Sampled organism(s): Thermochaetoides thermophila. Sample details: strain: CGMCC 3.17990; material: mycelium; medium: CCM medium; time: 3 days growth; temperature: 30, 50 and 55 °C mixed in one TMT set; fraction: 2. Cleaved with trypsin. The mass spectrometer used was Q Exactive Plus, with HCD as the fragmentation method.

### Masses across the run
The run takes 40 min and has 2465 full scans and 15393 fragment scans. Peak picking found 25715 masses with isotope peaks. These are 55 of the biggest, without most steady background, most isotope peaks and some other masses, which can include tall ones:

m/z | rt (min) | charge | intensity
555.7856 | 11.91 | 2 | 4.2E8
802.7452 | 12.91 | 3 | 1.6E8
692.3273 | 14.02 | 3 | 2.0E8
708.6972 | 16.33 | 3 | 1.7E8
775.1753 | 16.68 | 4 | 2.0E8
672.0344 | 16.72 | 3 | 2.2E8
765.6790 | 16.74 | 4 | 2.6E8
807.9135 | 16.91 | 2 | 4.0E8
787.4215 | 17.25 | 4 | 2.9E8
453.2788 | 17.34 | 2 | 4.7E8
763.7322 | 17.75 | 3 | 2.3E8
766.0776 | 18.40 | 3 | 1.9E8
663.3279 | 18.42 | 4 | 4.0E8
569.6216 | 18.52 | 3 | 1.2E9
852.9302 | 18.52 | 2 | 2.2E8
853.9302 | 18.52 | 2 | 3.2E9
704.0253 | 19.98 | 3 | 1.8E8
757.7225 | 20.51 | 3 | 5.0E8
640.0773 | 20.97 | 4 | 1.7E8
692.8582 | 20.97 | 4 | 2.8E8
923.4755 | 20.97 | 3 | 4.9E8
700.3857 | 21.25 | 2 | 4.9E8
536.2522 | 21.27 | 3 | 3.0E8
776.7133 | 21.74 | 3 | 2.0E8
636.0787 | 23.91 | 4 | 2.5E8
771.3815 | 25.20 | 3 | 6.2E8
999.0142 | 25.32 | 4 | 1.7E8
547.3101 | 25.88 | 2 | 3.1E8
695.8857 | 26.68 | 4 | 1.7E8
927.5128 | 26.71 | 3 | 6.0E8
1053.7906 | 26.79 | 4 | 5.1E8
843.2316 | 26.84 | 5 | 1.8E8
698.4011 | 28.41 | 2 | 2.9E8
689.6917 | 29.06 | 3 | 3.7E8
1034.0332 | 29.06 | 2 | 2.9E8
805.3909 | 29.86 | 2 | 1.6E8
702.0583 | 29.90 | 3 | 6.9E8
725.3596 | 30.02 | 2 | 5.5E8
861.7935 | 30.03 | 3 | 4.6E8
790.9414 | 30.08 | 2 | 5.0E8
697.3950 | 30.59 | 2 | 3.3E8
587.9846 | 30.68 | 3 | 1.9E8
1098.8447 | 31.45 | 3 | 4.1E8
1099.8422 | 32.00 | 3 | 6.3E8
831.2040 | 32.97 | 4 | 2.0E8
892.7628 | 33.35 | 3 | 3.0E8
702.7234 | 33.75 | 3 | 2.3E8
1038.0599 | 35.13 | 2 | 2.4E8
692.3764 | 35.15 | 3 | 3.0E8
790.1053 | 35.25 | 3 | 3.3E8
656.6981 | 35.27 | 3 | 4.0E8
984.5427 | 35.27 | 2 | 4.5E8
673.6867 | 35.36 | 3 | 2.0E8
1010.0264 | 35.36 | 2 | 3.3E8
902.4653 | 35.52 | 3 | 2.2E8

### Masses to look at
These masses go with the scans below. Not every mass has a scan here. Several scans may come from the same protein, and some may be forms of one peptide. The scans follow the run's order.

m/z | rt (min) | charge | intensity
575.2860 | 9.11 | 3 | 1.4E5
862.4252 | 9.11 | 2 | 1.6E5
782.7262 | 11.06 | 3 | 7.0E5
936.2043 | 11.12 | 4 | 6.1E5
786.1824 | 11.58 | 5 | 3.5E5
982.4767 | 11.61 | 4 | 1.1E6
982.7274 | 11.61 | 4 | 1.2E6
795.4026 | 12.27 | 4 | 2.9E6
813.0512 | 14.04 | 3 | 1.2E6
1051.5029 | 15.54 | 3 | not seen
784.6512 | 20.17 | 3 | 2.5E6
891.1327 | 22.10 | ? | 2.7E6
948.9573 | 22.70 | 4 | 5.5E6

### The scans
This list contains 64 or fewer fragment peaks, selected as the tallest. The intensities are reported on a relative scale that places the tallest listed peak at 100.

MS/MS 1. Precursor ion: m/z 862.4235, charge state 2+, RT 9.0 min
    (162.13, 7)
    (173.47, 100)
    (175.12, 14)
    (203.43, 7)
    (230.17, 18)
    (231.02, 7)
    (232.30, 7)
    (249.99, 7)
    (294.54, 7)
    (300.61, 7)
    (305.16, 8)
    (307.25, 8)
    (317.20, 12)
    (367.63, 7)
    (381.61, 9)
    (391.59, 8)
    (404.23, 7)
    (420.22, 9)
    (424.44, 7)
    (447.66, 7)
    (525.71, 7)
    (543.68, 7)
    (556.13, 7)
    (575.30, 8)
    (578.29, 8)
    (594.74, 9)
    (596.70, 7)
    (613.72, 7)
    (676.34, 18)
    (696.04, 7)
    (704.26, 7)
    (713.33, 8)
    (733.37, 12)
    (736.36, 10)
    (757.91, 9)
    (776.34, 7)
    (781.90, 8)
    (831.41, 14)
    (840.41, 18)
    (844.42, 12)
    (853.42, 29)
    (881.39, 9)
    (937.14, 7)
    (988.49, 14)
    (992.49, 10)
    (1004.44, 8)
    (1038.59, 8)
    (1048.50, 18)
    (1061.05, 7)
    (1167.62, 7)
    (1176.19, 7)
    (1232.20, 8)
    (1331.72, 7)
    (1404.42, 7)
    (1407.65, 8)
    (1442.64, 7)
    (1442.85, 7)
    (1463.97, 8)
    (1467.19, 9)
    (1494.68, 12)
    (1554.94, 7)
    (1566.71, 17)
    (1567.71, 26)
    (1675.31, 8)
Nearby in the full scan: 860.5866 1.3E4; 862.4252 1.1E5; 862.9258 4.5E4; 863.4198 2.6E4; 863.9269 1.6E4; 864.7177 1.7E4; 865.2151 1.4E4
Candidate: (tmt)-SSGGGTGPGTGTGTGTSR, 99%
Fragment matches:
y1	175.12
tag ion	230.17
b1	317.20
b2	404.23
y4	420.22
b5	575.30
y6	578.29
b6	676.34
b7	733.37
y8	736.36
precursor-18^2	853.42
b10	988.49
y12	1048.50
y17	1407.65

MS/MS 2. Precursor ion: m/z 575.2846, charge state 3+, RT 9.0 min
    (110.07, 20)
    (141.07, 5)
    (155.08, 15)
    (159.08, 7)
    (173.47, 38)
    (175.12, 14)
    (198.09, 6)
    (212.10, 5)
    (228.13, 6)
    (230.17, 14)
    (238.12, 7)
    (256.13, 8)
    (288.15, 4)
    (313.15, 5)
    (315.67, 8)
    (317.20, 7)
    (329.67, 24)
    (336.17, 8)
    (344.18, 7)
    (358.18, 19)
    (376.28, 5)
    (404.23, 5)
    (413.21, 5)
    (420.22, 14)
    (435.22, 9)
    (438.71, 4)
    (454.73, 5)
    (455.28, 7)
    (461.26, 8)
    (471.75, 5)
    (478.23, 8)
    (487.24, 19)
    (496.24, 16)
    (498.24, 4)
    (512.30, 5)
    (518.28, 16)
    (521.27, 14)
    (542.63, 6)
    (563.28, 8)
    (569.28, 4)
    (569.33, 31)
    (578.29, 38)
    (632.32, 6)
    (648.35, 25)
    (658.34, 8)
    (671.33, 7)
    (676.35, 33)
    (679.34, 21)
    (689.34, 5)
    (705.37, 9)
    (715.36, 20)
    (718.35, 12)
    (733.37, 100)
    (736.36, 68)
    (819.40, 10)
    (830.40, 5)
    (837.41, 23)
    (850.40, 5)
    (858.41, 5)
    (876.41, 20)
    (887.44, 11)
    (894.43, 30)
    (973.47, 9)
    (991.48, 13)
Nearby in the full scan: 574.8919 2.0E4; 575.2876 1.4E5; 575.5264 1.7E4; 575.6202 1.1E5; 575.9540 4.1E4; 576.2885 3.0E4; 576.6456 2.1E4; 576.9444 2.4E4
The same neutral mass as scan 1, in a different charge state and at about the same time. Shared peaks include that scan's b1, b2, b6, b7, y1, y4, y6 and y8.
Candidate: (tmt)-SSGGGTGPGTGTGTGTSR, 99%
Fragment matches:
GT-18 internal	141.07
GP internal	155.08
GT internal	159.08
y1	175.12
GPG internal	212.10
tag ion	230.17
TGP-18 internal	238.12
TGP internal	256.13
GTGP internal	313.15
b1	317.20
b2	404.23
y4	420.22
y10-18^2	438.71
b3	461.26
y11-18^2	487.24
y11^2	496.24
b4	518.28
y5	521.27
precursor-18^3	569.28
y6	578.29
a6	648.35
b6-18	658.34
b6	676.35
y7	679.34
a7	705.37
b7-18	715.36
y8-18	718.35
b7	733.37
y8	736.36
y9-18	819.40
y9	837.41
y10-18	876.41
b9	887.44
y10	894.43
y11-18	973.47
y11	991.48

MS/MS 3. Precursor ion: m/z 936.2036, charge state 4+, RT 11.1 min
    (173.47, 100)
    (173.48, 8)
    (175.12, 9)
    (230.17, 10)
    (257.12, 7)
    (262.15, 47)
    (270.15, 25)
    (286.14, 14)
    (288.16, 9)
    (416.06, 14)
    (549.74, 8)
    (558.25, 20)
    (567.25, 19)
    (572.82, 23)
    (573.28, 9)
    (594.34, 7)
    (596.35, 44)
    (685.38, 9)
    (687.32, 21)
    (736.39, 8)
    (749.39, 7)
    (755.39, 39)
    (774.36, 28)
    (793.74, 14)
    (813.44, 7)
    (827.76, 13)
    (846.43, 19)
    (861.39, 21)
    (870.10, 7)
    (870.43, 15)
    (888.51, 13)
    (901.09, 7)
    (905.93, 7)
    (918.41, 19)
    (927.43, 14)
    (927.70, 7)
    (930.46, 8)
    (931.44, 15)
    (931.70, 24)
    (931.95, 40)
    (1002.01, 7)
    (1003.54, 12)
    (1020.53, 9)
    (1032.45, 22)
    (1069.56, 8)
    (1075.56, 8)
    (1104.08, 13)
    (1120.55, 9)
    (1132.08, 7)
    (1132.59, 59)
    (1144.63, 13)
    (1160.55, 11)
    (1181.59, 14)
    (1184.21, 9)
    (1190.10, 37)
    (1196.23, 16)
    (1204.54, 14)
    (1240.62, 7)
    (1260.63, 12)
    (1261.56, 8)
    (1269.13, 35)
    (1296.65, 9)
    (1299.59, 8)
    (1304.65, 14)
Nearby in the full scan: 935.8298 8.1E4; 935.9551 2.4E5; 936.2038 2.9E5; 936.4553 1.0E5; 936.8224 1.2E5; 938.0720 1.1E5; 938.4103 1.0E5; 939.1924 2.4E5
Candidate: (tmt)-DNNNSSGNTAGTN(deam)GGGSGSSASK(tmt)DQQPGK(tmt)DSR picked at isotope +1, 90%
Fragment matches:
y1	175.12
tag ion	230.17
QQ internal	257.12
y2	262.15
y8^2	572.82
b3	573.28
b4	687.32
y18^3	736.39
y19^3	755.39
b5	774.36
y20^3	793.74
y22^3	846.43
b6	861.39
y23^3	870.10
y23^3+i	870.43
y6	888.51
b7	918.41
precursor-18^4	931.44
precursor-17^4	931.70
precursor-17^4+i	931.95
y15^2	1003.54
b8	1032.45
y17^2	1075.56
y18^2	1104.08
y19^2	1132.59
y8	1144.63
b30^3	1160.55
y20-17^2	1181.59
y20^2	1190.10
b10	1204.54
y21^2	1240.62
y22-17^2	1260.63
b11	1261.56
y22^2	1269.13
y23^2	1304.65

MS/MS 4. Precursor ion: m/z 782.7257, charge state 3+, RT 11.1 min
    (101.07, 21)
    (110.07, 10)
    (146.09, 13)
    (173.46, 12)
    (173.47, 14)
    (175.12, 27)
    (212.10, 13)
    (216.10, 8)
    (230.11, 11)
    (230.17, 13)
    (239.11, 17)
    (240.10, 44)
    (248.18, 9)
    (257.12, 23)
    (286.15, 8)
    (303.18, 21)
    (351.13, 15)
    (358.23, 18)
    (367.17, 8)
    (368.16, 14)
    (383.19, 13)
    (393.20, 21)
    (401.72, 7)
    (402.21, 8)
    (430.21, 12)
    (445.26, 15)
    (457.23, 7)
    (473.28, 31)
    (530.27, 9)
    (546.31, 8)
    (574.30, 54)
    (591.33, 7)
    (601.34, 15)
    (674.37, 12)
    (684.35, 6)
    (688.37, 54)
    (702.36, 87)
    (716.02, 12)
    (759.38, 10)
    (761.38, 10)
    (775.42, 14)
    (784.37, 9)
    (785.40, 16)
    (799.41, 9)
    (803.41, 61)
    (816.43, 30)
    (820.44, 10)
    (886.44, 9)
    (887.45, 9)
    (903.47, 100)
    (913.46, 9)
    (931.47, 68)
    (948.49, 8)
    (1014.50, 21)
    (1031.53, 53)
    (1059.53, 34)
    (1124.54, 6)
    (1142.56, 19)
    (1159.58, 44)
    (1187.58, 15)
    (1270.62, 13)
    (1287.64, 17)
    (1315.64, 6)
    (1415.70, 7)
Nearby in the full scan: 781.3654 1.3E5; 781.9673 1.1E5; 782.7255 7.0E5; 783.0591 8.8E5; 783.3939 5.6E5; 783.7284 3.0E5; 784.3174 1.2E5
Candidate: (tmt)-QSEQTQQQQQSQSQGLQR, 99%
Fragment matches:
imm. Q	101.07
y1	175.12
QT-18 internal	212.10
QS internal	216.10
QT internal	230.11
tag ion	230.17
QQ internal	257.12
y2-17	286.15
y2	303.18
b1	358.23
b2	445.26
y4	473.28
a3	546.31
b3	574.30
y5	601.34
a4	674.37
b4-18	684.35
y6	688.37
b4	702.36
a5	775.42
b5-18	785.40
y7-17	799.41
b5	803.41
y7	816.43
y8-17	886.44
y8-17+i	887.45
y8	903.47
b6-18	913.46
b6	931.47
y9-17	1014.50
y9	1031.53
b7	1059.53
y10-17	1142.56
y10	1159.58
b8	1187.58
y11-17	1270.62
y11	1287.64
b9	1315.64
y12	1415.70

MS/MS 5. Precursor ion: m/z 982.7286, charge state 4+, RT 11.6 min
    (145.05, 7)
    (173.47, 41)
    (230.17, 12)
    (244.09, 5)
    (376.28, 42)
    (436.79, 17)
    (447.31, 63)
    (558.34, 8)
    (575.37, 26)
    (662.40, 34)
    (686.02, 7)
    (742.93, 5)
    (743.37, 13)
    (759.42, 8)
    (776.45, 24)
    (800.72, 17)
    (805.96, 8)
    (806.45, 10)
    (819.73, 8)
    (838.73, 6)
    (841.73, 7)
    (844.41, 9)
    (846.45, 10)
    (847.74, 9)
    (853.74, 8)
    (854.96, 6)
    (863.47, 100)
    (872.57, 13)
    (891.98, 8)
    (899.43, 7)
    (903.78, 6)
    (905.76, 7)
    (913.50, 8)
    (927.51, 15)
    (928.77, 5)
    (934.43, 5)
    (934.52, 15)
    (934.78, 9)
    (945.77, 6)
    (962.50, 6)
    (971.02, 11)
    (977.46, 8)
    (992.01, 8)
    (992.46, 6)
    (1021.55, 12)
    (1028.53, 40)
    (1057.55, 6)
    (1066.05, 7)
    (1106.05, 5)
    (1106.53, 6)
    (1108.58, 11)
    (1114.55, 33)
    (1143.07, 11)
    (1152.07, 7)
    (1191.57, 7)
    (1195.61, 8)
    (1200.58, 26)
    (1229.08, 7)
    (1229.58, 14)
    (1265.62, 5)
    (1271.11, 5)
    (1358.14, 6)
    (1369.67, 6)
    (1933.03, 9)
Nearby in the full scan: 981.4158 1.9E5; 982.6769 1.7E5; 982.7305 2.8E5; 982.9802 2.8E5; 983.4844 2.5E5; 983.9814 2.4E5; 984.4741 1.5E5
Candidate: (tmt)-RK(tmt)EPPSQNSQDGASDGDGN(deam)GTSSSSSASNSQAK(tmt) picked at isotope +1, 90%
Fragment matches:
tag ion	230.17
QD internal	244.09
y1	376.28
b3^2	436.79
y2	447.31
y3-17	558.34
y3	575.37
y4	662.40
b15^3	686.02
b17^3	743.37
y5-17	759.42
y5	776.45
b19^3	800.72
b10^2	805.96
b10^2+i	806.45
b20^3	819.73
y6-17	846.45
b11-17^2	854.96
y6	863.47
b3	872.57
b12^2	891.98
b13^2	927.51
y7	934.52
b14-17^2	962.50
b14^2	971.02
y8	1021.55
b15^2	1028.53
b17-17^2	1106.05
y9	1108.58
b17^2	1114.55
b18^2	1143.07
b19-18^2	1191.57
y10	1195.61
b19^2	1200.58
b20^2	1229.08
b20^2+i	1229.58
y11-17	1265.62
b21-17^2	1271.11
b23-17^2	1358.14
y12	1369.67

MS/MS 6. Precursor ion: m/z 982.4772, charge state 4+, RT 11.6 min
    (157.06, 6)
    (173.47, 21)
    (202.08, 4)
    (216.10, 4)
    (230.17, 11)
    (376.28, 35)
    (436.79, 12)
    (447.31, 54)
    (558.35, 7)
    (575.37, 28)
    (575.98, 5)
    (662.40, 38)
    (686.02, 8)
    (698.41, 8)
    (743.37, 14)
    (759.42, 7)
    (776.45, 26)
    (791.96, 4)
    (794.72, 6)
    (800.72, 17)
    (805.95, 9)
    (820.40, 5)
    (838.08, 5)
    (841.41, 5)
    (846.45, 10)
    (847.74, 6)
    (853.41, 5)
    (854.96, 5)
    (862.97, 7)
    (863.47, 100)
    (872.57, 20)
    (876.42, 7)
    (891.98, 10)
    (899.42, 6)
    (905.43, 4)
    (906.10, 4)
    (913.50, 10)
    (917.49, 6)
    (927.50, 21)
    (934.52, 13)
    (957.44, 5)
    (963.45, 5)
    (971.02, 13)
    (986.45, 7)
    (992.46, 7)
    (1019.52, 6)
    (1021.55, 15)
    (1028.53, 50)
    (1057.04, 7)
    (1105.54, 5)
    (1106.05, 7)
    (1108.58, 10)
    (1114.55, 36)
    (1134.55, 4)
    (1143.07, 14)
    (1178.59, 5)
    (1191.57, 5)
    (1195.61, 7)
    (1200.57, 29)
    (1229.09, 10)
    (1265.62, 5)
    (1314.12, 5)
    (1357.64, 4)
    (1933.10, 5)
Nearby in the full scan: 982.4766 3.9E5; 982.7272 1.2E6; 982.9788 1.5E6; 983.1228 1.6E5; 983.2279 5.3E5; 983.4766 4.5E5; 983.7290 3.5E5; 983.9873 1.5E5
Candidate: (tmt)-RK(tmt)EPPSQNSQDGASDGDGN(deam)GTSSSSSASNSQAK(tmt), 98%
Fragment matches:
NS internal	202.08
SQ internal	216.10
tag ion	230.17
y1	376.28
b3^2	436.79
y2	447.31
y3-17	558.35
y3	575.37
b11^3	575.98
y4	662.40
b15^3	686.02
b8^2	698.41
b17^3	743.37
y5-17	759.42
y5	776.45
b19^3	800.72
b10^2	805.95
y6-17	846.45
b21^3	853.41
b11-17^2	854.96
y6	863.47
b3	872.57
b12^2	891.98
y7-17	917.49
b13^2	927.50
y7	934.52
b14^2	971.02
b15-18^2	1019.52
y8	1021.55
b15^2	1028.53
b16^2	1057.04
b17-18^2	1105.54
b17-17^2	1106.05
y9	1108.58
b17^2	1114.55
b18-17^2	1134.55
b18^2	1143.07
y10-17	1178.59
b19-18^2	1191.57
y10	1195.61
b19^2	1200.57
b20^2	1229.09
y11-17	1265.62
b22-18^2	1314.12
b23-18^2	1357.64

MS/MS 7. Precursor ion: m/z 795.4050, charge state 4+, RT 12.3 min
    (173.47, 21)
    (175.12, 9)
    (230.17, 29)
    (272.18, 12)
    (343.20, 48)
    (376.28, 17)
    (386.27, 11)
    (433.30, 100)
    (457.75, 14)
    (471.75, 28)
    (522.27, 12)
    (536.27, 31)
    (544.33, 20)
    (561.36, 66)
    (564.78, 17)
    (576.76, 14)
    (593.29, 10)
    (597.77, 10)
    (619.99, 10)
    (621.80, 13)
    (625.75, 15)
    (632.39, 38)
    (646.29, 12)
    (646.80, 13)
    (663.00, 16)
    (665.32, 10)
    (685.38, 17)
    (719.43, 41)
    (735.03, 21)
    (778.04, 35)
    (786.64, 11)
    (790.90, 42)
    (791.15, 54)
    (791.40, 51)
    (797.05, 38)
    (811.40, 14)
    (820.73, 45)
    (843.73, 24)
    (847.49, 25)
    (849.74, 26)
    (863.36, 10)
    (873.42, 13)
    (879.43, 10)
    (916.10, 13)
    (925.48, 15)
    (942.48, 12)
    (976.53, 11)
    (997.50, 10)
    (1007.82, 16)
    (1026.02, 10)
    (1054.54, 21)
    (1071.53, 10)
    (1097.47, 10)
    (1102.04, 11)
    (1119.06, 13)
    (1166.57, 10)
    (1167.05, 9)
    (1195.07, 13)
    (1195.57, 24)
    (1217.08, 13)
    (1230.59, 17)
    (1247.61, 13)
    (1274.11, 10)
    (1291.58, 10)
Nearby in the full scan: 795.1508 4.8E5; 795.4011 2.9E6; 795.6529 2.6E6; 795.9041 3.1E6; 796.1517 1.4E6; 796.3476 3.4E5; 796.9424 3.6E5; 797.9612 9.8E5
Candidate: (tmt)-RPSDAGEEGGGSGNK(tmt)ESEEGASAQGK(tmt), 99%
Fragment matches:
tag ion	230.17
b4^2	343.20
y1	376.28
b1	386.27
y2	433.30
b7^2	471.75
b8^2	536.27
y3-17	544.33
y3	561.36
b9^2	564.78
b10^2	593.29
b15^3	619.99
b11^2	621.80
y4	632.39
b16^3	663.00
b12^2	665.32
b4	685.38
y5	719.43
b18^3	735.03
b19^3	778.04
precursor-18^4	790.90
precursor-17^4	791.15
precursor-17^4+i	791.40
b20^3	797.05
b21^3	820.73
y7	847.49
b22^3	849.74
b23^3	873.42
b24^3	916.10
y14^2	925.48
b7	942.48
y8	976.53
y17^2	1026.02
y18^2	1054.54
b8	1071.53
b18^2	1102.04
y19^2	1119.06
b19^2	1166.57
b20^2	1195.07
b20^2+i	1195.57
b21^2	1230.59
y22^2	1247.61
b22^2	1274.11

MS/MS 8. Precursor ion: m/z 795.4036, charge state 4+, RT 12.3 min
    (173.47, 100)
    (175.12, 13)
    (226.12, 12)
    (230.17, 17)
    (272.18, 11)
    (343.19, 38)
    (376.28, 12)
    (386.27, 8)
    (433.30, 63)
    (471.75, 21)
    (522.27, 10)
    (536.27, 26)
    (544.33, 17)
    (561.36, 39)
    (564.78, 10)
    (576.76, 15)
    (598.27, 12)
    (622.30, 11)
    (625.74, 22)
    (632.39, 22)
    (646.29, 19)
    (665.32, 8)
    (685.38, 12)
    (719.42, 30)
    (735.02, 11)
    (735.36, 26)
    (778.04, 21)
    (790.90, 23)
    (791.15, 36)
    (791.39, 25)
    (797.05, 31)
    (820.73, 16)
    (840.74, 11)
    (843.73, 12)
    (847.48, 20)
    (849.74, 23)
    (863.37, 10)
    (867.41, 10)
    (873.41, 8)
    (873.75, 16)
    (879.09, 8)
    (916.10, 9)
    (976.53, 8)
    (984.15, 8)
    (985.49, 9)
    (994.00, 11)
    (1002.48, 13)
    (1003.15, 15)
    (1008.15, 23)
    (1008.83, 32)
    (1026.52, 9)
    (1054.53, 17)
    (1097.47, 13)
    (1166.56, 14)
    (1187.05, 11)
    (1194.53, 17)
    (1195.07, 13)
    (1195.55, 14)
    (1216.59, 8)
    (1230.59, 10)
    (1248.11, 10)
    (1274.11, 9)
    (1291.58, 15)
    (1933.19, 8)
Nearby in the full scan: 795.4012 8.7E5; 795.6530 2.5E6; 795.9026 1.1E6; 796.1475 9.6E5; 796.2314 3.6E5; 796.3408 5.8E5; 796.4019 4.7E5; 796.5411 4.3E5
Same precursor as scan 7 and at about the same time. The peaks in common include that scan's y1, y2, y3, y4, y5, y7, y8 and y18^2.
Candidate: (tmt)-RPSDAGEEGGGSGNK(tmt)ESEEGASAQGK(tmt), 99%
Fragment matches:
tag ion	230.17
b4^2	343.19
y1	376.28
b1	386.27
y2	433.30
b7^2	471.75
b8^2	536.27
y3-17	544.33
y3	561.36
b9^2	564.78
y4	632.39
b12^2	665.32
b4	685.38
y5	719.42
b18^3	735.02
b18^3+i	735.36
b19^3	778.04
precursor-18^4	790.90
precursor-17^4	791.15
precursor-17^4+i	791.39
b20^3	797.05
b21^3	820.73
y7	847.48
b22^3	849.74
b23^3	873.41
b23^3+i	873.75
b24^3	916.10
y8	976.53
b16-17^2	985.49
b16^2	994.00
y18^2	1054.53
b19^2	1166.56
b20^2	1195.07
b21^2	1230.59
b22^2	1274.11

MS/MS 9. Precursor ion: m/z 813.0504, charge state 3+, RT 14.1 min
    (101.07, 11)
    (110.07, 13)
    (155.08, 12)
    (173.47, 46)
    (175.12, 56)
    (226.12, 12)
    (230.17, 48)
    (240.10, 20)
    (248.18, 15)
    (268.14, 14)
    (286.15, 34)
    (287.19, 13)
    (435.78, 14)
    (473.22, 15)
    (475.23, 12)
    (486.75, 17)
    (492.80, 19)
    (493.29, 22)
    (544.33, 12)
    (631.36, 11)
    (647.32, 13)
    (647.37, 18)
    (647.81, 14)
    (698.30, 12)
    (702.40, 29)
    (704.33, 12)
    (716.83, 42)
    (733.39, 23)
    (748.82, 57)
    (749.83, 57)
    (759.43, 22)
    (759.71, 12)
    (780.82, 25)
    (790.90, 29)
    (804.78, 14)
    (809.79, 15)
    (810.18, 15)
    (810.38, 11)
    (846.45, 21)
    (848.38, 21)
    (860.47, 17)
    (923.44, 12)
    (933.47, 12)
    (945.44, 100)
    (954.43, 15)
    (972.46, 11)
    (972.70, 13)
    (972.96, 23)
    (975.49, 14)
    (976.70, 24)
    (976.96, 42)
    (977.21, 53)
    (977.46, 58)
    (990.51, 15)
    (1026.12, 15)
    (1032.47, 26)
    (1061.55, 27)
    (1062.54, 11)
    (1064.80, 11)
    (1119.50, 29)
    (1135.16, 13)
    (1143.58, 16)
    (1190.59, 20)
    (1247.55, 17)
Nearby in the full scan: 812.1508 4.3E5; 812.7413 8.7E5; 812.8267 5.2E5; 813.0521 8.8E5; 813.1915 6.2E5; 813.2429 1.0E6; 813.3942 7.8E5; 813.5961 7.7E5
Candidate: (tmt)-GSIGSAGSSGAEQSSPGSSAAGGGER, 99%
Fragment matches:
imm. Q	101.07
y1	175.12
tag ion	230.17
y2-18	286.15
b1	287.19
y11^2	473.22
y5	475.23
b4	544.33
b5	631.36
b6	702.40
y8	704.33
b7	759.43
b8	846.45
y10	848.38
y11	945.44
b10	990.51
y12	1032.47
b11	1061.55
y13	1119.50
b12	1190.59
y14	1247.55

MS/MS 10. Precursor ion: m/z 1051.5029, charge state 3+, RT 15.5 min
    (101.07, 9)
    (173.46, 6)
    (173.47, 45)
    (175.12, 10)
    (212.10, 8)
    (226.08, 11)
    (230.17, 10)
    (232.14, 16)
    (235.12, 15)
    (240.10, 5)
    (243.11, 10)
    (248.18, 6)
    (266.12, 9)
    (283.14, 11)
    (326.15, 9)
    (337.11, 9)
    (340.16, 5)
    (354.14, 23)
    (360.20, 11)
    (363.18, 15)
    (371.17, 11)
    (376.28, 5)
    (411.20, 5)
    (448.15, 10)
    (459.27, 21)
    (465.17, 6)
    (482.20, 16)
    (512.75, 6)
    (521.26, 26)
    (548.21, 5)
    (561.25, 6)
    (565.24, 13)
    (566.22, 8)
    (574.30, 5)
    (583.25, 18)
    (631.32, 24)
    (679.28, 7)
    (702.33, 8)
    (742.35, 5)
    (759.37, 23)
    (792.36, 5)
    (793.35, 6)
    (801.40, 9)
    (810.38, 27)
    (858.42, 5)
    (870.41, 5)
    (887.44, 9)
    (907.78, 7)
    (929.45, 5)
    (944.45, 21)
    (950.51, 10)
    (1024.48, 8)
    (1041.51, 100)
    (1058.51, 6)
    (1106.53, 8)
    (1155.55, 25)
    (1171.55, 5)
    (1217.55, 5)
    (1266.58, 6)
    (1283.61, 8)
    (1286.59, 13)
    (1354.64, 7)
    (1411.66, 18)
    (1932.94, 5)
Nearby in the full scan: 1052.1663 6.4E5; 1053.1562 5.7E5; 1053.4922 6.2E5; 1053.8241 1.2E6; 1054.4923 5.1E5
Candidate: QNQQTNLNPHQPQNVGAQNPGQQGDVQGR, 99%
Fragment matches:
a1	101.07
y1	175.12
NP internal	212.10
b2-17	226.08
y2	232.14
PH internal	235.12
b2	243.11
HQ internal	266.12
PGQ internal	283.14
PQN internal	340.16
b3-17	354.14
y3	360.20
PHQ internal	363.18
b3	371.17
AQNP internal	411.20
y4	459.27
b4-17	482.20
y10-17^2	512.75
y10^2	521.26
y5	574.30
b5-17	583.25
y6	631.32
PHQPQN internal	702.33
y7-17	742.35
y7	759.37
b7-17	810.38
y8-17	870.41
y8	887.44
y9	944.45
y10-17	1024.48
y10	1041.51
y21^2	1106.53
y11	1155.55
y12-17	1266.58
y12	1283.61
b11-17	1286.59
y13	1354.64
y14	1411.66

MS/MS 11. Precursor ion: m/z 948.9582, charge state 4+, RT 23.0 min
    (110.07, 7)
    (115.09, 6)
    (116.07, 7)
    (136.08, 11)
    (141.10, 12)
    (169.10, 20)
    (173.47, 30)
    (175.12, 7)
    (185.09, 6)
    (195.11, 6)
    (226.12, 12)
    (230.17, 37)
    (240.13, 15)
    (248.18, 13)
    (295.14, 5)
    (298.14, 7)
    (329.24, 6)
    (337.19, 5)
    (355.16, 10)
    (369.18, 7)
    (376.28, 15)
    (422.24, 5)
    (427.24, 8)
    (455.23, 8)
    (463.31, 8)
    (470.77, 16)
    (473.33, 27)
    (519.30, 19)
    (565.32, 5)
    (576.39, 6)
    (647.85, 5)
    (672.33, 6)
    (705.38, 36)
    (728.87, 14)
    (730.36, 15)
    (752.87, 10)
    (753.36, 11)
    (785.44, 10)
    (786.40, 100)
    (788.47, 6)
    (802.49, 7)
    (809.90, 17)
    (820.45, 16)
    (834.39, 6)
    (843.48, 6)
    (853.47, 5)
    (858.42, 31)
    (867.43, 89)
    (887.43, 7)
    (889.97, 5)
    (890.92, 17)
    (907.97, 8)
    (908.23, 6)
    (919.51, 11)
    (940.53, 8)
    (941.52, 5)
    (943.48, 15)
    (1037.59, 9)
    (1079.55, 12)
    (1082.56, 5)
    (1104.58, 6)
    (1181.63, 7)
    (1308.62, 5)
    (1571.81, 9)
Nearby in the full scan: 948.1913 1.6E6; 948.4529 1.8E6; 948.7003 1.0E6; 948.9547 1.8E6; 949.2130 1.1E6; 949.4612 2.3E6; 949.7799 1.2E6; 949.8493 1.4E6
Candidate: (tmt)-APQQQASYNSGTPNNNVDDAPPPYPPPASDPK(tmt), 60%
Fragment matches:
imm. Y	136.08
tag ion	230.17
y1	376.28
y6^2	422.24
y7^2	470.77
y2	473.33
y8^2	519.30
y6	843.48
b6	853.47
y7	940.53
y8	1037.59

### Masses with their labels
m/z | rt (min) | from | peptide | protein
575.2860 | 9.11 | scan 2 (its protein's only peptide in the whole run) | (tmt)-SSGGGTGPGTGTGTGTSR | RWD domain-containing protein (G0S1E2) (rests on one peptide)
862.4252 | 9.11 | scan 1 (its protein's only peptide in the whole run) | (tmt)-SSGGGTGPGTGTGTGTSR | RWD domain-containing protein (G0S1E2) (rests on one peptide)
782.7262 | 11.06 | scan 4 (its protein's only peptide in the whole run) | (tmt)-QSEQTQQQQQSQSQGLQR | Uncharacterized protein (G0S594) (rests on one peptide)
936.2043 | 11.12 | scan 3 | (tmt)-DNNNSSGNTAGTN(deam)GGGSGSSASK(tmt)DQQPGK(tmt)DSR picked at isotope +1 | EFM4
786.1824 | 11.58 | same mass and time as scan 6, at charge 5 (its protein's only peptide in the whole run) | (tmt)-RK(tmt)EPPSQNSQDGASDGDGN(deam)GTSSSSSASNSQAK(tmt) | Hydrolase-like protein (G0SCW4) (rests on one peptide)
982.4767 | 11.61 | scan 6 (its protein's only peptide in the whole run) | (tmt)-RK(tmt)EPPSQNSQDGASDGDGN(deam)GTSSSSSASNSQAK(tmt) | Hydrolase-like protein (G0SCW4) (rests on one peptide)
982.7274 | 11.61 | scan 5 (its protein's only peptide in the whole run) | (tmt)-RK(tmt)EPPSQNSQDGASDGDGN(deam)GTSSSSSASNSQAK(tmt) picked at isotope +1 | Hydrolase-like protein (G0SCW4) (rests on one peptide)
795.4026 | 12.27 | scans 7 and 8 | (tmt)-RPSDAGEEGGGSGNK(tmt)ESEEGASAQGK(tmt) | EFM4
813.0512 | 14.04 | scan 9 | (tmt)-GSIGSAGSSGAEQSSPGSSAAGGGER | EFM4
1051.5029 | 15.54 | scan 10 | QNQQTNLNPHQPQNVGAQNPGQQGDVQGR | EFM4
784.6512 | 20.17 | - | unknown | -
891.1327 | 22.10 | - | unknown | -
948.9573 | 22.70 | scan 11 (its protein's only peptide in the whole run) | (tmt)-APQQQASYNSGTPNNNVDDAPPPYPPPASDPK(tmt) (uncertain) | Protein PNS1 (G0S5P1), if the peptide is right (rests on one peptide)

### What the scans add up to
- Scans 3, 7, 8, 9 and 10: 4 peptides of Protein-lysine N-methyltransferase EFM4 (EFM4, G0S6J0, Chaetomium thermophilum). These scans cover residues 20-45, 568-596 and 885-942 of its 1237 residues.